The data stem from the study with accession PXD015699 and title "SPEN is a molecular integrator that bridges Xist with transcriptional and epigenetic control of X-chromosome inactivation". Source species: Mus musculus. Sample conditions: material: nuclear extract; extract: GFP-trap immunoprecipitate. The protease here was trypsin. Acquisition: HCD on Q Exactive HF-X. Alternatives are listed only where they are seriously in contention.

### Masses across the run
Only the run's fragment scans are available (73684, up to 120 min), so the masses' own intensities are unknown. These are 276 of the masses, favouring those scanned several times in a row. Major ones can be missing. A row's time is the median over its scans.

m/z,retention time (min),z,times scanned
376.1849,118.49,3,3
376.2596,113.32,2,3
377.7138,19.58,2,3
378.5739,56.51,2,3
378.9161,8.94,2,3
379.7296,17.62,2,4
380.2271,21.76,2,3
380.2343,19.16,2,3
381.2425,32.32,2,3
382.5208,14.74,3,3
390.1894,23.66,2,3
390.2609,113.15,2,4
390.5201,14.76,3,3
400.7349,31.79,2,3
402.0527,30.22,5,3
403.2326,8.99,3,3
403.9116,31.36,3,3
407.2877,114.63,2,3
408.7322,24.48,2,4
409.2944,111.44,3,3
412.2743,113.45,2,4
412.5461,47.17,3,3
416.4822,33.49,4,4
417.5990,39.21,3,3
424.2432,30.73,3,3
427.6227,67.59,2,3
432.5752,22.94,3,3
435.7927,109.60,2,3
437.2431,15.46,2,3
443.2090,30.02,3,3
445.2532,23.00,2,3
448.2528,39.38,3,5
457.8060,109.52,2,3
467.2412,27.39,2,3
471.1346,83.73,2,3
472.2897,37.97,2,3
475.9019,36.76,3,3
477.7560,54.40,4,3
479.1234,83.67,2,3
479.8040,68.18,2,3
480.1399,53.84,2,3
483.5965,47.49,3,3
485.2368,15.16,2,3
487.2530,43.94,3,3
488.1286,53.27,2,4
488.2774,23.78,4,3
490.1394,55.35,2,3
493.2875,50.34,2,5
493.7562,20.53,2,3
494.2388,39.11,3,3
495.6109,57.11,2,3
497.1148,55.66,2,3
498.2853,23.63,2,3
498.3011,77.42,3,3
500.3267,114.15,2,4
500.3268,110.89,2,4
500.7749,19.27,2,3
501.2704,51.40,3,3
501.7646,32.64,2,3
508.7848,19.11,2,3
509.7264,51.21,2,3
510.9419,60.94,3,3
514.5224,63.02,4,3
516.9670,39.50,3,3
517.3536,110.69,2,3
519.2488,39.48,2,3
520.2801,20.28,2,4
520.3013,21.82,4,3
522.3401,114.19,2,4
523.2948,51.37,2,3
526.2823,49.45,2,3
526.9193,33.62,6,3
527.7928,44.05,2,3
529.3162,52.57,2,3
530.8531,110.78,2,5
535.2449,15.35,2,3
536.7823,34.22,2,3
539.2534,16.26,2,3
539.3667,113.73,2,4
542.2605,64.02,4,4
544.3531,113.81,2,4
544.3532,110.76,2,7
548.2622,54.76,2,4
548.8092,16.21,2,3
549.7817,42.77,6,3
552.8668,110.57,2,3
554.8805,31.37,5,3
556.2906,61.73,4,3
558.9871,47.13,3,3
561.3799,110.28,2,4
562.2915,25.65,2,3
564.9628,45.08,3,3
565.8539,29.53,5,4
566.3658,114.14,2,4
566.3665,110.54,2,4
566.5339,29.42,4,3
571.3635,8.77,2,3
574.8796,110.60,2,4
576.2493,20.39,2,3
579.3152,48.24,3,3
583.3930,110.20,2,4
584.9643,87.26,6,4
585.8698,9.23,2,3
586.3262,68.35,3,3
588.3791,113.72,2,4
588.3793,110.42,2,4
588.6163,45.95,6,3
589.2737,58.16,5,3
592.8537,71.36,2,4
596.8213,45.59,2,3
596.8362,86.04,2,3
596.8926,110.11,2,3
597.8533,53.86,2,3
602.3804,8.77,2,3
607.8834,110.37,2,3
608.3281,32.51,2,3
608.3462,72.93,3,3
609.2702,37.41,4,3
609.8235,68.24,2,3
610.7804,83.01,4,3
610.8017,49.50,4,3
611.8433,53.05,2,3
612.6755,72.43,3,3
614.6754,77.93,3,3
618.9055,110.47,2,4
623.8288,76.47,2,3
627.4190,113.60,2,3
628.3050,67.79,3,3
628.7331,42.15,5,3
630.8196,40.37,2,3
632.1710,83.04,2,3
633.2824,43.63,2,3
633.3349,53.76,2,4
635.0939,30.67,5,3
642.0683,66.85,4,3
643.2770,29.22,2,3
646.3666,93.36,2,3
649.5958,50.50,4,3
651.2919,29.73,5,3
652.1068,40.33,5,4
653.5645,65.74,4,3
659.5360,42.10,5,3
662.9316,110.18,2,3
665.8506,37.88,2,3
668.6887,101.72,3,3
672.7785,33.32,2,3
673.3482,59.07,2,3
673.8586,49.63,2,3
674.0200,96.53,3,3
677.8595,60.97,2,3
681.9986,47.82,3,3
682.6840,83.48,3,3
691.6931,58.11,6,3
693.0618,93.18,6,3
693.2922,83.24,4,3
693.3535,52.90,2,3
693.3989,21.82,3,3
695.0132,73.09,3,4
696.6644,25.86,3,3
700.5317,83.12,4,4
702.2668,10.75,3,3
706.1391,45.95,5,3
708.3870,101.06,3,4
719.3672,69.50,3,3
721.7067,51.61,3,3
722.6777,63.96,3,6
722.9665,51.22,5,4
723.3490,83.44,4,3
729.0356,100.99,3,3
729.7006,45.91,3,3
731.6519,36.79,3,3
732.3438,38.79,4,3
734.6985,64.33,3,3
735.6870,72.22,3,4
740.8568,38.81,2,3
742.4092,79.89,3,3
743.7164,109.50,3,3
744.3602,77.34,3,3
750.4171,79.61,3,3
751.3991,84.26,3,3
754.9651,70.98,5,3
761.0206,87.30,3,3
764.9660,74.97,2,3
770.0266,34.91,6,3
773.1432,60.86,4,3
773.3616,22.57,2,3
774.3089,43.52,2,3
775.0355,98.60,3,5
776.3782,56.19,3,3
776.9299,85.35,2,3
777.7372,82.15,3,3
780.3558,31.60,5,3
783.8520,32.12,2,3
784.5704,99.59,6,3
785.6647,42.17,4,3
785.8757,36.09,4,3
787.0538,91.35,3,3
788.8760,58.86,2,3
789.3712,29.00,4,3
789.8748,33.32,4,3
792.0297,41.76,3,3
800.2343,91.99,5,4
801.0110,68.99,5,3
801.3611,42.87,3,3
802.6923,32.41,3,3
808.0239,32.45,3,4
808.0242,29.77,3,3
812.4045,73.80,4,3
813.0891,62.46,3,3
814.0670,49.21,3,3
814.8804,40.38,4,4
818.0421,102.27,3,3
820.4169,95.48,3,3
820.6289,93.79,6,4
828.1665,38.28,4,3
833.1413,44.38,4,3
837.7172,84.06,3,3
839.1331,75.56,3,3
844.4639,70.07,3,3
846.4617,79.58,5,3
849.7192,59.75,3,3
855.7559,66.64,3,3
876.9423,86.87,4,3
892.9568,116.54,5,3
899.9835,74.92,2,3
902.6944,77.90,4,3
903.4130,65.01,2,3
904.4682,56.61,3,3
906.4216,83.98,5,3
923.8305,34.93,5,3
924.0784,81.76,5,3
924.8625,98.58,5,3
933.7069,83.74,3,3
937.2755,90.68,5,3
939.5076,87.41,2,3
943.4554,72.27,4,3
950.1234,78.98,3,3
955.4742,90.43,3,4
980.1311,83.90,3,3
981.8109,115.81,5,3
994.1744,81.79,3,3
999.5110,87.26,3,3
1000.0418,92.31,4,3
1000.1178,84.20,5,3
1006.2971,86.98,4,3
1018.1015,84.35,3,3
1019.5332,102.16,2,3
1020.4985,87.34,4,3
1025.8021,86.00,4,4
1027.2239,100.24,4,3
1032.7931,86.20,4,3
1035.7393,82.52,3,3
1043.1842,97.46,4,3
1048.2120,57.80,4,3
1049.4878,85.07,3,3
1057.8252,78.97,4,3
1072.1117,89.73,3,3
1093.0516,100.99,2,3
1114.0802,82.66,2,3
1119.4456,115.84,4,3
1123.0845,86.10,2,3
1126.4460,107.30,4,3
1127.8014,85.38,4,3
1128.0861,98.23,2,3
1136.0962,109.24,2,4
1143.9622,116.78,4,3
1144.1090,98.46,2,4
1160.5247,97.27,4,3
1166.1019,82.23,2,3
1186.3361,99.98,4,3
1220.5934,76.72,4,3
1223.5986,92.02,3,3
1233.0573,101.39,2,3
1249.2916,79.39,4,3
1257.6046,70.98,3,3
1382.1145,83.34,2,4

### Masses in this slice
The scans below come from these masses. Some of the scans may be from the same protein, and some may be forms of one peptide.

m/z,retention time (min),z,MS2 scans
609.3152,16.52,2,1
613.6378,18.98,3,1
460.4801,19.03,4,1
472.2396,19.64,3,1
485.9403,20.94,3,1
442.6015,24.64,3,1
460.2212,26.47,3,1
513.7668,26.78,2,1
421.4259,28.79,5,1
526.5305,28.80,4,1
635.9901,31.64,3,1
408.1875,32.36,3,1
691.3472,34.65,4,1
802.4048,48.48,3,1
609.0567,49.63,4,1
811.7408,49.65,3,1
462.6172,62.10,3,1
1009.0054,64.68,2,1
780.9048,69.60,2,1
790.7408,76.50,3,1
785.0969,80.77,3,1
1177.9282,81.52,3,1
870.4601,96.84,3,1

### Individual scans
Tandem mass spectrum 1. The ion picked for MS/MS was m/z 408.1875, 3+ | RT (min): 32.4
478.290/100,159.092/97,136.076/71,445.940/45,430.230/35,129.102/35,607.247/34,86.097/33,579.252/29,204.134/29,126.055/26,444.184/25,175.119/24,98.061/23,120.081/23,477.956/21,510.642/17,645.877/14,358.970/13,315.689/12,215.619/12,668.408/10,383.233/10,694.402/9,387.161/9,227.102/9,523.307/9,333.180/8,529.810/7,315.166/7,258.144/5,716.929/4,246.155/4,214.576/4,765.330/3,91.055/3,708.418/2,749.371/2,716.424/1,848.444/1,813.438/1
Ion assignments: 204.134 [y2], 333.180 [y3], 430.230 [y4], 215.619 [y4^2], 387.161 [b3], 444.184 [b4], 607.247 [b5], 129.102 [y1-H2O], 315.166 [y3-H2O], 579.252 [a5], 136.076 [Imm-Y], 159.092 [Imm-W]
Assignment: RDDGYWPEGK - 99%

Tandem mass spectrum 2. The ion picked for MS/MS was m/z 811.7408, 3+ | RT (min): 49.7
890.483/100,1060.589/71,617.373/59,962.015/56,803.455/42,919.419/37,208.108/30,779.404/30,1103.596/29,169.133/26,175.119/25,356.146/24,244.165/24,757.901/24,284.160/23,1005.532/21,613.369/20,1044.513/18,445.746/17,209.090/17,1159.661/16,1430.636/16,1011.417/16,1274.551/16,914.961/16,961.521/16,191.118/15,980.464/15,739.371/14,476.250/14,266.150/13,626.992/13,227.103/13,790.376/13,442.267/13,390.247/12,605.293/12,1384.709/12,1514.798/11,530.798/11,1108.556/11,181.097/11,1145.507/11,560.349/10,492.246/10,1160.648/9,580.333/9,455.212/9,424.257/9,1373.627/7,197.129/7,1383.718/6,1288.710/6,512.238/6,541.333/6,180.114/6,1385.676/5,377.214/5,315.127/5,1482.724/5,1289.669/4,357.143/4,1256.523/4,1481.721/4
Ion assignments: 175.119 [y1], 390.247 [y3], 560.349 [y5], 617.373 [y6], 803.455 [y7], 890.483 [y8], 445.746 [y8^2], 1060.589 [y10], 530.798 [y10^2], 1159.661 [y11], 580.333 [y11^2], 1288.710 [y12], 1514.798 [y14], 757.901 [y14^2], 914.961 [y17^2], 476.250 [b4], 605.293 [b5], 790.376 [b7], 919.419 [b8], 1145.507 [b10], 1274.551 [b11], 1373.627 [b12], 1430.636 [b13], 191.118 [a2], 209.090 [int. EP-H2O], 227.103 [int. EP], 315.127 [int. EGQ], 356.146 [int. EPE], 455.212 [int. PEEV], 512.238 [int. PEEVG]
Assignment: AFKEEGQEPEEVGISWGAVSKR - 99%

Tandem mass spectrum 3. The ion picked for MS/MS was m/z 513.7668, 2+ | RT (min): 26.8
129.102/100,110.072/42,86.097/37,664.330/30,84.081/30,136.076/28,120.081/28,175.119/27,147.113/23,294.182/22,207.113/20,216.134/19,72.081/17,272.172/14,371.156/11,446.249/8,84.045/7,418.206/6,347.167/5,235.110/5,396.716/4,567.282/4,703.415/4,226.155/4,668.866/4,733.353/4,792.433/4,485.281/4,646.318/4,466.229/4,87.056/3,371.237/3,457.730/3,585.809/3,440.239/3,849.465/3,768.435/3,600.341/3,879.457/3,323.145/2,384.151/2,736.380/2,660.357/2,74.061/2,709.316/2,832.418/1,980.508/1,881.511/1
Ion assignments: 147.113 [y1], 294.182 [y2], 466.229 [y4], 567.282 [y5], 664.330 [y6], 792.433 [y7], 396.716 [y7^2], 879.457 [y8], 440.239 [y8^2], 235.110 [b2], 733.353 [b7], 129.102 [y1-H2O], 646.318 [y6-H2O], 207.113 [a2], 371.156 [int. PTGD], 74.061 [Imm-T], 84.081 [Imm-K-NH3], 120.081 [Imm-F]
Assignment: FSKPTGDFK - 99%

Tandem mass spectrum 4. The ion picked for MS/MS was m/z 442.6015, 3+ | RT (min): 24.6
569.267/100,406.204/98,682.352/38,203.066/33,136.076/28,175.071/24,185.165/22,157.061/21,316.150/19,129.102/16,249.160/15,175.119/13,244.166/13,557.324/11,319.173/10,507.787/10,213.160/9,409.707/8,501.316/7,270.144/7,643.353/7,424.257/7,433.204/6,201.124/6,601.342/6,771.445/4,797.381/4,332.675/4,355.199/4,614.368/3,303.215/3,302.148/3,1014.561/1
Ion assignments: 303.215 [y2], 643.353 [y5], 771.445 [y6], 1014.561 [y9], 507.787 [y9^2], 557.324 [y10^2], 213.160 [b2], 129.102 [y1-H2O], 185.165 [a2]
Assignment: VLVGSVKNPERK - 90%
Probable co-eluting peptide: SDLYSSGR [z=2] - 175.119 [y1], 203.066 [b2], 316.150 [b3], 319.173 [y3], 406.204 [y4], 569.267 [y5], 682.352 [y6], 797.381 [y7]

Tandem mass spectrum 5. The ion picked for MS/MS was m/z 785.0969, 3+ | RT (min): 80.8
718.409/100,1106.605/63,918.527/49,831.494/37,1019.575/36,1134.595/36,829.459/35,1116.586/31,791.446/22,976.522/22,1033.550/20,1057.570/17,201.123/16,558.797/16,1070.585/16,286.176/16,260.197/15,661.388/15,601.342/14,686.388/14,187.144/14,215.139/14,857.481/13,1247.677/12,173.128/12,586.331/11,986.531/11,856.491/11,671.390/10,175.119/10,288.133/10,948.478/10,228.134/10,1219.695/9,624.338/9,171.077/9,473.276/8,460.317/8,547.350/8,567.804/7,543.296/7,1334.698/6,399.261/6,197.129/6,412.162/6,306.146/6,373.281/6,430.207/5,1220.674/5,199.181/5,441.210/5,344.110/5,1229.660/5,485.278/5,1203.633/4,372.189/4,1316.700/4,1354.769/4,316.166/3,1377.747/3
Ion assignments: 260.197 [y2], 373.281 [y3], 187.144 [y3^2], 460.317 [y4], 547.350 [y5], 661.388 [y6], 718.409 [y7], 831.494 [y8], 918.527 [y9], 1019.575 [y10], 1106.605 [y11], 1219.695 [y12], 1377.747 [y14], 671.390 [b6], 829.459 [b8], 976.522 [b9], 1033.550 [b10], 1134.595 [b11], 567.804 [b11^2], 1247.677 [b12], 624.338 [b12^2], 1334.698 [b13], 601.342 [y12-H2O^2], 1116.586 [b11-H2O], 558.797 [b11-H2O^2], 1229.660 [b12-H2O], 1316.700 [b13-H2O], 173.128 [int. LS-CO], 197.129 [int. TL-H2O], 201.123 [int. LS], 215.139 [int. TL], 228.134 [int. NL], 288.133 [int. SAF-H2O], 306.146 [int. SAF], 316.166 [int. PAF], 372.189 [int. SLGN], 430.207 [int. PAFN], 543.296 [int. PAFNL]
Assignment: KPAFNLSAFGTLSTSLGNSSILK - 99%

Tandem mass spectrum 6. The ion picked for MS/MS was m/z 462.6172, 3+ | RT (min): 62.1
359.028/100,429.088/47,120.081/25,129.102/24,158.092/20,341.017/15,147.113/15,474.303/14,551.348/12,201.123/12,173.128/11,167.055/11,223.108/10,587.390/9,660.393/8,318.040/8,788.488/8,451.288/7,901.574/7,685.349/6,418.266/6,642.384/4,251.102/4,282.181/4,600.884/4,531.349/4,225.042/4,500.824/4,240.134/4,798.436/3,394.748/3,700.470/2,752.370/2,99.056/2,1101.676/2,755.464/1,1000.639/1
Ion assignments: 147.113 [y1], 418.266 [y4], 531.349 [y5], 660.393 [y6], 788.488 [y7], 394.748 [y7^2], 901.574 [y8], 451.288 [y8^2], 1000.639 [y9], 500.824 [y9^2], 551.348 [y10^2], 600.884 [y11^2], 129.102 [y1-H2O], 201.123 [y4-NH3^2], 642.384 [y6-H2O], 158.092 [a2]
Assignment: NAVTVLKELSAIK - 99%

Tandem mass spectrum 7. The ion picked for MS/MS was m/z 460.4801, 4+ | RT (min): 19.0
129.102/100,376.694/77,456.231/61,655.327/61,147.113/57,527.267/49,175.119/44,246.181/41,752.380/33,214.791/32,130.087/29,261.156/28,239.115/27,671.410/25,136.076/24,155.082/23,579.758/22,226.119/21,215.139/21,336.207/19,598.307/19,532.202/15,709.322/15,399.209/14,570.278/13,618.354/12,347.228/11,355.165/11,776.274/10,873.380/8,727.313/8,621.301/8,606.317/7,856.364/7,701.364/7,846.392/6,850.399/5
Ion assignments: 175.119 [y1], 399.209 [y3], 456.231 [y4], 527.267 [y5], 598.307 [y6], 655.327 [y7], 752.380 [y8], 376.694 [y8^2], 621.301 [b11^2], 856.364 [b7-NH3], 155.082 [int. PG], 215.139 [int. LT], 226.119 [int. PGA]
Assignment: KEKDQDELTPGAAGHSR - 99%

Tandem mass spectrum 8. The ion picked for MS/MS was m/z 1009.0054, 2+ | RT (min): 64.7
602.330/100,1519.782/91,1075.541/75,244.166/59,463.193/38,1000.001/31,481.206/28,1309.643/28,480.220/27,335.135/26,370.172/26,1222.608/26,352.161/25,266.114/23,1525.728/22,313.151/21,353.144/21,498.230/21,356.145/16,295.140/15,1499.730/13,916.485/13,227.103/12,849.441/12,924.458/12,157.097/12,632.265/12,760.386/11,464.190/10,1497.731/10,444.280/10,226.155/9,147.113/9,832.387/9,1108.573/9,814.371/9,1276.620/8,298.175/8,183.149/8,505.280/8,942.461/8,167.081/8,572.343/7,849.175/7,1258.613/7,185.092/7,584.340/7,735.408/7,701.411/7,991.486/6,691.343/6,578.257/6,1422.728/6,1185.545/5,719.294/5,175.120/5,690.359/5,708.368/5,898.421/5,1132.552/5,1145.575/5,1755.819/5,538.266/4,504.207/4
Ion assignments: 147.113 [y1], 244.166 [y2], 444.280 [y4], 572.343 [y5], 735.408 [y6], 849.441 [y7], 1075.541 [y9], 538.266 [y9^2], 1222.608 [y10], 1309.643 [y11], 1422.728 [y12], 1519.782 [y13], 760.386 [y13^2], 370.172 [b4], 498.230 [b5], 708.368 [b7], 942.461 [b9], 226.155 [y2-H2O], 266.114 [b3-NH3], 352.161 [b4-H2O], 353.144 [b4-NH3], 480.220 [b5-H2O], 481.206 [b5-NH3], 578.257 [b6-NH3], 690.359 [b7-H2O], 691.343 [b7-NH3], 924.458 [b9-H2O], 1755.819 [b16-H2O], 1000.001 [precursor-H2O^2], 157.097 [int. PS-CO], 167.081 [int. PS-H2O], 185.092 [int. PS], 227.103 [int. PE], 295.140 [int. PSQ-H2O], 298.175 [int. PLS], 313.151 [int. PSQ], 504.207 [int. PENY], 632.265 [int. PENYQ], 719.294 [int. PENYQS]
Assignment: QGPSQPLSFPENYQSLPK - 99%

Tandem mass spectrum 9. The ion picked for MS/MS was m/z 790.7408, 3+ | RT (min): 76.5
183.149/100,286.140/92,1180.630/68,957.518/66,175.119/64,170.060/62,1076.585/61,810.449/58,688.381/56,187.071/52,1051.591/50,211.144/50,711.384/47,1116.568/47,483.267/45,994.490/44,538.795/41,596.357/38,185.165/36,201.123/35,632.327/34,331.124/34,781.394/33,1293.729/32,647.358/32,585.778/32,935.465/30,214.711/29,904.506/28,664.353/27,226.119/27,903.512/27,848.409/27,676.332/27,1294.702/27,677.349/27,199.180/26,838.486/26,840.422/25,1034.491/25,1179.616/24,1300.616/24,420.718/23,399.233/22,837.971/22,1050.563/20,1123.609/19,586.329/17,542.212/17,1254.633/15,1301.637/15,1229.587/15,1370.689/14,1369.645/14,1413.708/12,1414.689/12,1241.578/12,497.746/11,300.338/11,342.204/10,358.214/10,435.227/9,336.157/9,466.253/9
Ion assignments: 175.119 [y1], 483.267 [y5], 596.357 [y6], 711.384 [y7], 810.449 [y8], 957.518 [y9], 688.381 [b6], 1229.587 [b11], 1300.616 [b12], 1413.708 [b13], 542.212 [int. PAEED]
Assignment: ARSPYLPAEEDALFVDLPGGPR - 90%

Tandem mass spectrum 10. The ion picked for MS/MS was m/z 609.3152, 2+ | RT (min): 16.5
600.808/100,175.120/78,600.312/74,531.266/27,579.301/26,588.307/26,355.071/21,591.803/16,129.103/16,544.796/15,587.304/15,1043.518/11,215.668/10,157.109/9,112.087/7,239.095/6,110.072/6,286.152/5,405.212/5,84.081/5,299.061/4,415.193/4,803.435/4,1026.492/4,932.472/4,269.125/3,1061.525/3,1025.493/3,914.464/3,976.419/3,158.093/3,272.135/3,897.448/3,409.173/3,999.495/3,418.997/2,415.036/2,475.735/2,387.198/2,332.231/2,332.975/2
Ion assignments: 175.120 [y1], 405.212 [y3], 803.435 [y6], 932.472 [y7], 544.796 [y8^2], 286.152 [b2], 415.193 [b3], 914.464 [b7], 1043.518 [b8], 157.109 [y1-H2O], 158.093 [y1-NH3], 269.125 [b2-NH3], 897.448 [b7-NH3], 1025.493 [b8-H2O], 1026.492 [b8-NH3], 387.198 [a3], 600.312 [precursor-H2O^2], 600.808 [precursor-NH3^2], 112.087 [Imm-R-NH3]
Assignment: EREIRETER - 99%

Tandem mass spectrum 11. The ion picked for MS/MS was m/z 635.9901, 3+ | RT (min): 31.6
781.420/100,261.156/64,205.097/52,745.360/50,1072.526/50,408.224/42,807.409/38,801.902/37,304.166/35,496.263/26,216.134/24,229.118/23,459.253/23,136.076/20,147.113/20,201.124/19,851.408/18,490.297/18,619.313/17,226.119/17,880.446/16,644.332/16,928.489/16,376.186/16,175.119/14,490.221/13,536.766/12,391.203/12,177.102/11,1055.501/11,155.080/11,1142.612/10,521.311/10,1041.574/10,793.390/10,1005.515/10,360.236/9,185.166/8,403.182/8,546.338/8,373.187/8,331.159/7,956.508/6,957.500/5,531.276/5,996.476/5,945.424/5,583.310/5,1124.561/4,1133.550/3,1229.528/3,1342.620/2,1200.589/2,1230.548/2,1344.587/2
Ion assignments: 147.113 [y1], 261.156 [y2], 376.186 [y3], 490.221 [y4], 1072.526 [y9], 536.766 [y9^2], 644.332 [y11^2], 745.360 [y13^2], 801.902 [y14^2], 205.097 [b2], 304.166 [b3], 619.313 [b6], 1055.501 [y9-NH3], 793.390 [y14-NH3^2], 177.102 [a2], 201.124 [int. LS], 216.134 [int. SK], 229.118 [int. EV], 331.159 [int. DSK], 403.182 [int. LSDS], 583.310 [int. PEEVK]
Assignment: FGVLSDSKPEEVKNDNK - 99%

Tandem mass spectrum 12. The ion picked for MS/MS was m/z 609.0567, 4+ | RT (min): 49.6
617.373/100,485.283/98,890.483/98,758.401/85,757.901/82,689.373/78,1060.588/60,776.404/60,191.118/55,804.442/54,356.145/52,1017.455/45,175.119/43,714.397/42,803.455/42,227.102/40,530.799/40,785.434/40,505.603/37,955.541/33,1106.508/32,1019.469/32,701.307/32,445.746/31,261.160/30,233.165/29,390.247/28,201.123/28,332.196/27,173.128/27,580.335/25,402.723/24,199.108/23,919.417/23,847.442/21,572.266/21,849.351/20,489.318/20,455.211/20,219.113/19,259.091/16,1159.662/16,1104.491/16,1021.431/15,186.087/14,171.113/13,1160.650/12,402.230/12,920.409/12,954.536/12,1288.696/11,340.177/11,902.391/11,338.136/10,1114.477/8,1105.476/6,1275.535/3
The same neutral mass as scan 2, at another charge and at about the same time. The peaks in common include scan 2's y8, y8^2, y10, y10^2, y11, y11^2, y12 and y14^2.
Ion assignments: 175.119 [y1], 390.247 [y3], 489.318 [y4], 617.373 [y6], 803.455 [y7], 402.230 [y7^2], 890.483 [y8], 445.746 [y8^2], 1060.588 [y10], 530.799 [y10^2], 1159.662 [y11], 580.335 [y11^2], 1288.696 [y12], 757.901 [y14^2], 505.603 [y14^3], 219.113 [b2], 919.417 [b8], 785.434 [y7-H2O], 902.391 [b8-NH3], 191.118 [a2], 171.113 [int. GI], 173.128 [int. IS-CO], 186.087 [int. GQ], 199.108 [int. EP-CO], 201.123 [int. IS], 227.102 [int. EP], 259.091 [int. EE], 338.136 [int. EPE-H2O], 356.145 [int. EPE], 455.211 [int. PEEV], 758.401 [y14^2 13C]
Assignment: AFKEEGQEPEEVGISWGAVSKR - 99%

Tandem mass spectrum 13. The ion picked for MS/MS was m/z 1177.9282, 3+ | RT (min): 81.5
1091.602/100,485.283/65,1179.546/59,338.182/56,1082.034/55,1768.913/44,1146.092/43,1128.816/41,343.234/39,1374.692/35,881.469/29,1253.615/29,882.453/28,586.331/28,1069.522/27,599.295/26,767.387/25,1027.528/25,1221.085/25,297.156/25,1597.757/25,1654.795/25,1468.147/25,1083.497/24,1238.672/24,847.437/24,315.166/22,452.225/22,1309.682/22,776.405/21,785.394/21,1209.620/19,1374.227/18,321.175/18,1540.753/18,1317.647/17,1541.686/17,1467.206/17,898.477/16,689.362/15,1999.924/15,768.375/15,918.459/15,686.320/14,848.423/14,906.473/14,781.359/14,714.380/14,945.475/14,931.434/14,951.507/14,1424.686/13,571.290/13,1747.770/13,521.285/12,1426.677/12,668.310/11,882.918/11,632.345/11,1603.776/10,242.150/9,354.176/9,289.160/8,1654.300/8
Ion assignments: 881.469 [y9], 1091.602 [y11], 1238.672 [y12], 1768.913 [y18], 1209.620 [y24^2], 1317.647 [y26^2], 1540.753 [y30^2], 338.182 [b3], 452.225 [b4], 599.295 [b5], 686.320 [b6], 785.394 [b7], 898.477 [b8], 1027.528 [b9], 1221.085 [b23^2], 668.310 [b6-H2O], 767.387 [b7-H2O], 768.375 [b7-NH3], 689.362 [b13-H2O^2]
Assignment: SHLNFSVLESPALHCQPSTSSAFPIGSSGFSLVK - 90%

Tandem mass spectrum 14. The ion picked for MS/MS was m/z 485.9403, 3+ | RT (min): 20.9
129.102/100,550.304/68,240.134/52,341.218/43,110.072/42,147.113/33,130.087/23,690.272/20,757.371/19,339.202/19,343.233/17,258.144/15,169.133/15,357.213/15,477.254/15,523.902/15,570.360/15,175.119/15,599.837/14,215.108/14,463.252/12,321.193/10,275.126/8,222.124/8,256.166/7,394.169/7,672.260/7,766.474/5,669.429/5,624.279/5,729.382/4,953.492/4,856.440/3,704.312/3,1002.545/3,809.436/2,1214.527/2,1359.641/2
Ion assignments: 147.113 [y1], 343.233 [y3], 1002.545 [y9], 550.304 [y10^2], 599.837 [y11^2], 258.144 [b2], 357.213 [b3], 129.102 [y1-H2O], 130.087 [y1-NH3], 240.134 [b2-H2O], 339.202 [b3-H2O], 110.072 [Imm-H]
Assignment: EKVPGPDRPHPVK - 90%

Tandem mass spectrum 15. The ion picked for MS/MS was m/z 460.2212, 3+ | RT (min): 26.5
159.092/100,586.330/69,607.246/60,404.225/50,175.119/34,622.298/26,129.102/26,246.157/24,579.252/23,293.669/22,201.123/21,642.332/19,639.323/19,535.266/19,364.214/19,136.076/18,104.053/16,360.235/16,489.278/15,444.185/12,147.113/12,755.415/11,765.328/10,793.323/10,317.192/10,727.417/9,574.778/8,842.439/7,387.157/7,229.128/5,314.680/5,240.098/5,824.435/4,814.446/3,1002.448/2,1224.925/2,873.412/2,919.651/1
Compared with scan 1, this peptide measures about 156.10 Da heavier. Recurring here: scan 1's b4 and b5. Shifted by that mass, divided by the ion's charge: that scan's y2 to 360.235 (y3 here), y3 to 489.278 (y4 here), y4 to 586.330 (y5 here), y4^2 to 293.669 (y5^2 here).
Ion assignments: 175.119 [y1], 360.235 [y3], 489.278 [y4], 586.330 [y5], 293.669 [y5^2], 444.185 [b4], 607.246 [b5], 793.323 [b6], 579.252 [a5], 765.328 [a6], 136.076 [Imm-Y], 159.092 [Imm-W]
Assignment: RDDGYWPEGKR - 99%
Probable co-eluting peptide: VGQRGSGLSMSAAR [z=3] - 246.157 [y2], 317.192 [y3], 404.225 [y4], 535.266 [y5], 622.298 [y6], 642.332 [b7], 755.415 [b8]

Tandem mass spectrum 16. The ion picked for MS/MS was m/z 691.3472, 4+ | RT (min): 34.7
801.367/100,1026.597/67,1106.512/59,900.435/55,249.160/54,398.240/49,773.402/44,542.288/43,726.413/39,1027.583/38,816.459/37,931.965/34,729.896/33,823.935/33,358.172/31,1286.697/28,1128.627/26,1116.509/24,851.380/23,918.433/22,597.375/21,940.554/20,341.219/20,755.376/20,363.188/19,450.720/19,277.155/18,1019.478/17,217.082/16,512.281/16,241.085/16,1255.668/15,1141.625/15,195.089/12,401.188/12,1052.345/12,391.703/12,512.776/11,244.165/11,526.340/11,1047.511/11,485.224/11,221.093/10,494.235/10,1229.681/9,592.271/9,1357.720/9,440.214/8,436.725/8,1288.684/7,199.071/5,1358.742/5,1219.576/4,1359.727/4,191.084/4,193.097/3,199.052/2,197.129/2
Ion assignments: 244.165 [y2], 398.240 [y4], 526.340 [y5], 597.375 [y6], 726.413 [y7], 940.554 [y9], 1027.583 [y10], 1128.627 [y11], 1229.681 [y12], 1286.697 [y13], 1357.720 [y14], 729.896 [y15^2], 773.402 [y16^2], 823.935 [y17^2], 931.965 [y19^2], 801.367 [b7], 401.188 [b7^2], 900.435 [b8], 450.720 [b8^2], 494.235 [b9^2], 1116.509 [b10], 485.224 [b9-H2O^2], 199.071 [int. SE-H2O], 217.082 [int. SE]
Assignment: NQRPSSMVSETSTAGTTSTLEAKPGPK - 99%
Probable co-eluting peptide: YLSTYDGQNPPK [z=2] - 277.155 [b2], 341.219 [y3], 918.433 [y8], 1019.478 [y9], 1106.512 [y10]

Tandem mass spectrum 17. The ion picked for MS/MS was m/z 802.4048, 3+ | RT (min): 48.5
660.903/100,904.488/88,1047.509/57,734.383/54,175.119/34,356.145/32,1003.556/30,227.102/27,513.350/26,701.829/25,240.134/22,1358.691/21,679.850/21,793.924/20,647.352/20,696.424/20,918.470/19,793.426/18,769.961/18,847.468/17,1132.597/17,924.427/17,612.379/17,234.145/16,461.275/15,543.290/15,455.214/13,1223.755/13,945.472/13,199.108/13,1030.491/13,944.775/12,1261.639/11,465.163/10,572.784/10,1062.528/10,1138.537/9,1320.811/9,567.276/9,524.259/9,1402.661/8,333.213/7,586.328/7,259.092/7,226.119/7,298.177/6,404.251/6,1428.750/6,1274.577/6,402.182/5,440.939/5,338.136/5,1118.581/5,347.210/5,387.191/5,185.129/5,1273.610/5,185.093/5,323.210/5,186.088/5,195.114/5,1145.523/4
Ion assignments: 234.145 [y2], 333.213 [y3], 404.251 [y4], 461.275 [y5], 647.352 [y6], 734.383 [y7], 847.468 [y8], 904.488 [y9], 1003.556 [y10], 1132.597 [y11], 1261.639 [y12], 1358.691 [y13], 679.850 [y13^2], 347.210 [b3], 918.470 [b8], 1047.509 [b9], 524.259 [b9^2], 572.784 [b10^2], 1273.610 [b11], 1402.661 [b12], 701.829 [b12^2], 586.328 [b5-H2O], 387.191 [b7-NH3^2], 1030.491 [b9-NH3], 186.088 [int. GQ], 199.108 [int. EP-CO], 227.102 [int. EP], 259.092 [int. EE], 338.136 [int. EPE-H2O], 356.145 [int. EPE], 455.214 [int. PEEV]
Assignment: KAFKEEGQEPEEVGISWGAVSK - 99%

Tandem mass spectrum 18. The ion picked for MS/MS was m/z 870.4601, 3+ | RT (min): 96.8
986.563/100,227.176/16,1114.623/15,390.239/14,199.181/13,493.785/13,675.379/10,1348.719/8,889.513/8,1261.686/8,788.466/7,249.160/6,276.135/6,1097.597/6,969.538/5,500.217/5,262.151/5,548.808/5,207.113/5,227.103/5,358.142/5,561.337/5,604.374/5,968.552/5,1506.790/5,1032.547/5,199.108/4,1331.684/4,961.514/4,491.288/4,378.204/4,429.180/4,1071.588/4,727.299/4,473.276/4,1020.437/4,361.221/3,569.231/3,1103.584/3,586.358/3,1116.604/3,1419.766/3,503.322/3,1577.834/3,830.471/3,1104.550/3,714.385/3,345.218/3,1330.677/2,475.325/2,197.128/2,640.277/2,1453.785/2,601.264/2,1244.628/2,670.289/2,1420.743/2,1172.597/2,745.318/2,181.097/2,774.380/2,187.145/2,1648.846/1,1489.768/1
Ion assignments: 262.151 [y2], 361.221 [y3], 561.337 [y5], 675.379 [y6], 788.466 [y7], 889.513 [y8], 986.563 [y9], 493.785 [y9^2], 1114.623 [y10], 1261.686 [y11], 1348.719 [y12], 1419.766 [y13], 1506.790 [y14], 1577.834 [y15], 1648.846 [y16], 227.176 [b2], 390.239 [b3], 503.322 [b4], 604.374 [b5], 830.471 [b7], 961.514 [b8], 1032.547 [b9], 1103.584 [b10], 968.552 [y9-H2O], 969.538 [y9-NH3], 1097.597 [y10-NH3], 548.808 [y10-H2O^2], 1331.684 [y12-NH3], 1489.768 [y14-NH3], 586.358 [b5-H2O], 1172.597 [b11-H2O], 1330.677 [b13-H2O], 199.181 [a2], 475.325 [a4], 181.097 [int. TP-H2O], 199.108 [int. TP], 227.103 [int. PE], 276.135 [int. FQ], 358.142 [int. PEM], 378.204 [int. YIT], 429.180 [int. PEMA], 491.288 [int. LYIT], 500.217 [int. PEMAA]
Assignment: LLYITPEMAASASFQPTLNSLVSR - 99%

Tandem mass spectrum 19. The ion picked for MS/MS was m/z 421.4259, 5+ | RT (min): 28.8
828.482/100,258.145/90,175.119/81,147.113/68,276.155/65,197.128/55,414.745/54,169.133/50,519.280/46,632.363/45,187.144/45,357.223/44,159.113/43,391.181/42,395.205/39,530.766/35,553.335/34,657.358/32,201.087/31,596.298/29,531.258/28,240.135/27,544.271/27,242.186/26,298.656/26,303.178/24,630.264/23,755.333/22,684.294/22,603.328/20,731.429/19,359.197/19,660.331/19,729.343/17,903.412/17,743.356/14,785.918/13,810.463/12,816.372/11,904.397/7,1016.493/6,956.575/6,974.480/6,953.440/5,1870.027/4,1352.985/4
Ion assignments: 147.113 [y1], 276.155 [y2], 391.181 [y3], 519.280 [y4], 632.363 [y5], 731.429 [y6], 828.482 [y7], 414.745 [y7^2], 956.575 [y8], 357.223 [y9^3], 785.918 [y13^2], 258.145 [y2-H2O], 810.463 [y7-H2O], 169.133 [int. PV-CO], 197.128 [int. PV], 242.186 [int. IK], 553.335 [int. PVIKD]
Assignment: MSSVKEEQDIKPVIKDEK - 99%

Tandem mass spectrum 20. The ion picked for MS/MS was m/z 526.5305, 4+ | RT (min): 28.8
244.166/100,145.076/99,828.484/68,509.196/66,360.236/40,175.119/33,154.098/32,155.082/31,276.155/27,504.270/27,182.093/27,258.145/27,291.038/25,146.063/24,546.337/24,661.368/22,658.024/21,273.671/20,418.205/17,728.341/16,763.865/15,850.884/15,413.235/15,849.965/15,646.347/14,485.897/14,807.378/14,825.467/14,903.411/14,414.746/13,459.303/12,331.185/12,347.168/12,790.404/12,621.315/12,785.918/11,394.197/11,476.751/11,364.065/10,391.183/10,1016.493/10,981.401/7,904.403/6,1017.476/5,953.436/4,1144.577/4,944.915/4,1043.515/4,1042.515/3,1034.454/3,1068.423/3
Same neutral mass as scan 19, in a different charge state and at about the same time. The peaks in common include that scan's y2, y3, y7, y7^2 and y13^2.
Ion assignments: 276.155 [y2], 391.183 [y3], 828.484 [y7], 414.746 [y7^2], 785.918 [y13^2], 849.965 [y14^2], 658.024 [y17^3], 1034.454 [b9], 258.145 [y2-H2O]
Assignment: MSSVKEEQDIKPVIKDEK - 90%

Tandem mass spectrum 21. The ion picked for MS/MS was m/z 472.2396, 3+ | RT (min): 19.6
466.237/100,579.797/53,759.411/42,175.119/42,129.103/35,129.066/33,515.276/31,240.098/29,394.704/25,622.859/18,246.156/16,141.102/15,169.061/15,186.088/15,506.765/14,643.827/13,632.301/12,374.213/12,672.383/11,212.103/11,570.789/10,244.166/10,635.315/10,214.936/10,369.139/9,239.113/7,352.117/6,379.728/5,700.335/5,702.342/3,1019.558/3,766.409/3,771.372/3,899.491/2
Ion assignments: 175.119 [y1], 632.301 [y5], 394.704 [y6^2], 515.276 [y8^2], 579.797 [y9^2], 643.827 [y10^2], 771.372 [y6-NH3], 506.765 [y8-NH3^2], 570.789 [y9-H2O^2], 635.315 [y10-NH3^2], 239.113 [b2-H2O], 240.098 [b2-NH3], 369.139 [b3-NH3], 466.237 [precursor-H2O^3]
Assignment: QQEQLRAEQER - 99%

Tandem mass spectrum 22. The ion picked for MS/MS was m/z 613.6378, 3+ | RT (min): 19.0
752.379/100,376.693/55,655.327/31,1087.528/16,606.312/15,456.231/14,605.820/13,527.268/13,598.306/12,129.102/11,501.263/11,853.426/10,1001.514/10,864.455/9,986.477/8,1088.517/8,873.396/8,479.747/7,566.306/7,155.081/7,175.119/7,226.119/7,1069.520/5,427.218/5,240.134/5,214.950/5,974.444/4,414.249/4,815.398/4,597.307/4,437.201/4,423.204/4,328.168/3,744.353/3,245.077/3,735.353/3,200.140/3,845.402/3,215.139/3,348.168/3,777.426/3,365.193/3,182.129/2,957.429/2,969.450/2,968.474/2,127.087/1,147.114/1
The same neutral mass as scan 7, in a different charge state and at about the same time. The peaks in common include that scan's y1, y4, y5, y6, y7, y8 and y8^2.
Ion assignments: 175.119 [y1], 456.231 [y4], 527.268 [y5], 598.306 [y6], 655.327 [y7], 328.168 [y7^2], 752.379 [y8], 376.693 [y8^2], 853.426 [y9], 427.218 [y9^2], 501.263 [b4], 744.353 [b6], 873.396 [b7], 437.201 [b7^2], 986.477 [b8], 1087.528 [b9], 735.353 [y8-NH3], 240.134 [b2-H2O], 968.474 [b8-H2O], 969.450 [b8-NH3], 1069.520 [b9-H2O], 845.402 [a7], 127.087 [int. PG-CO], 155.081 [int. PG], 215.139 [int. LT], 226.119 [int. PGA], 245.077 [int. DE]
Assignment: KEKDQDELTPGAAGHSR - 99%

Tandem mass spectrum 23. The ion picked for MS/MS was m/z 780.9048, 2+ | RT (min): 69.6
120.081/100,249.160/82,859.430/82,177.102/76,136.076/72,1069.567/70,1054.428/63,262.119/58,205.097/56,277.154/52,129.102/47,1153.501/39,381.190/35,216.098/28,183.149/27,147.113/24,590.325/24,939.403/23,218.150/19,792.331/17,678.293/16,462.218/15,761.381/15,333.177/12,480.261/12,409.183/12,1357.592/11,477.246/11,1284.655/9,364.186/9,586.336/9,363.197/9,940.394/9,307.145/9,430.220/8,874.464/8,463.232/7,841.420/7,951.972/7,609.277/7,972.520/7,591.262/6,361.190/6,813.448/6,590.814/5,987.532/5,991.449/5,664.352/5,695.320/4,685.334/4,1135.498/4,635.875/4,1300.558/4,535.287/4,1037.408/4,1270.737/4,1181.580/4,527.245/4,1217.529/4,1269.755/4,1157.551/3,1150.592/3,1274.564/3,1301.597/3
Ion assignments: 147.113 [y1], 477.246 [y4], 590.325 [y5], 859.430 [y8], 430.220 [y8^2], 972.520 [y9], 1069.567 [y10], 535.287 [y10^2], 1284.655 [y12], 277.154 [b2], 364.186 [b3], 129.102 [y1-H2O], 841.420 [y8-H2O], 249.160 [a2], 527.245 [int. PGDLGS], 136.076 [Imm-Y]
Assignment: YLSQPLPGDLGSWK - 99%

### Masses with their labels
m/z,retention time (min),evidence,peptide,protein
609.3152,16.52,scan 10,EREIRETER,Safb2
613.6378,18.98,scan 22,KEKDQDELTPGAAGHSR,Safb2
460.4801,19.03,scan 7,KEKDQDELTPGAAGHSR,Safb2
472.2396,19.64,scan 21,QQEQLRAEQER,Safb2
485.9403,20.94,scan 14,EKVPGPDRPHPVK,Safb2
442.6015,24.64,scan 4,VLVGSVKNPERK,Plekha7
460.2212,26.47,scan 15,RDDGYWPEGKR,Safb2
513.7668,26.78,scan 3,FSKPTGDFK,Nup153
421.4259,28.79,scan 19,MSSVKEEQDIKPVIKDEK,Safb2
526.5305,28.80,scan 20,MSSVKEEQDIKPVIKDEK,Safb2
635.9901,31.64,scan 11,FGVLSDSKPEEVKNDNK,Nup153
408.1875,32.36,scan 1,RDDGYWPEGK,Safb2
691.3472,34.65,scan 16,NQRPSSMVSETSTAGTTSTLEAKPGPK,Plekha7
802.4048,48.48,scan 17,KAFKEEGQEPEEVGISWGAVSK,Safb2
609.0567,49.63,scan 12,AFKEEGQEPEEVGISWGAVSKR,Safb2
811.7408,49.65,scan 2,AFKEEGQEPEEVGISWGAVSKR,Safb2
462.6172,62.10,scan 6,NAVTVLKELSAIK,Ska2
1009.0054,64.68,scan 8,QGPSQPLSFPENYQSLPK,Plekha7
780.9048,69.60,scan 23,YLSQPLPGDLGSWK,a variant or close relative of Plekha7
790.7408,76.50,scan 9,ARSPYLPAEEDALFVDLPGGPR,Plekha7
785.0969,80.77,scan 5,KPAFNLSAFGTLSTSLGNSSILK,Nup153
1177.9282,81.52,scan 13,SHLNFSVLESPALHCQPSTSSAFPIGSSGFSLVK,Nup153
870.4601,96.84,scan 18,LLYITPEMAASASFQPTLNSLVSR,Recql5

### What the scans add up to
- Scans 1, 2, 7, 10, 12, 14, 15, 17, 19, 20, 21 and 22: 9 peptides of Scaffold attachment factor B2 (Safb2, Q80YR5). These scans cover residues 57-79, 425-442, 546-558, 585-601, 672-680, 757-767 and 780-790 of its 991 residues.
- Scans 3, 5, 11 and 13: 4 peptides of Nuclear pore complex protein Nup153 (Nup153, E9Q3G8). These scans cover residues 135-168, 229-251 and 941-966 of its 1462 residues.
- Scans 4, 8, 9, 16 and 23: 5 peptides of Pleckstrin homology domain-containing family A member 7 (Plekha7, Q3UIL6) or of its close relatives.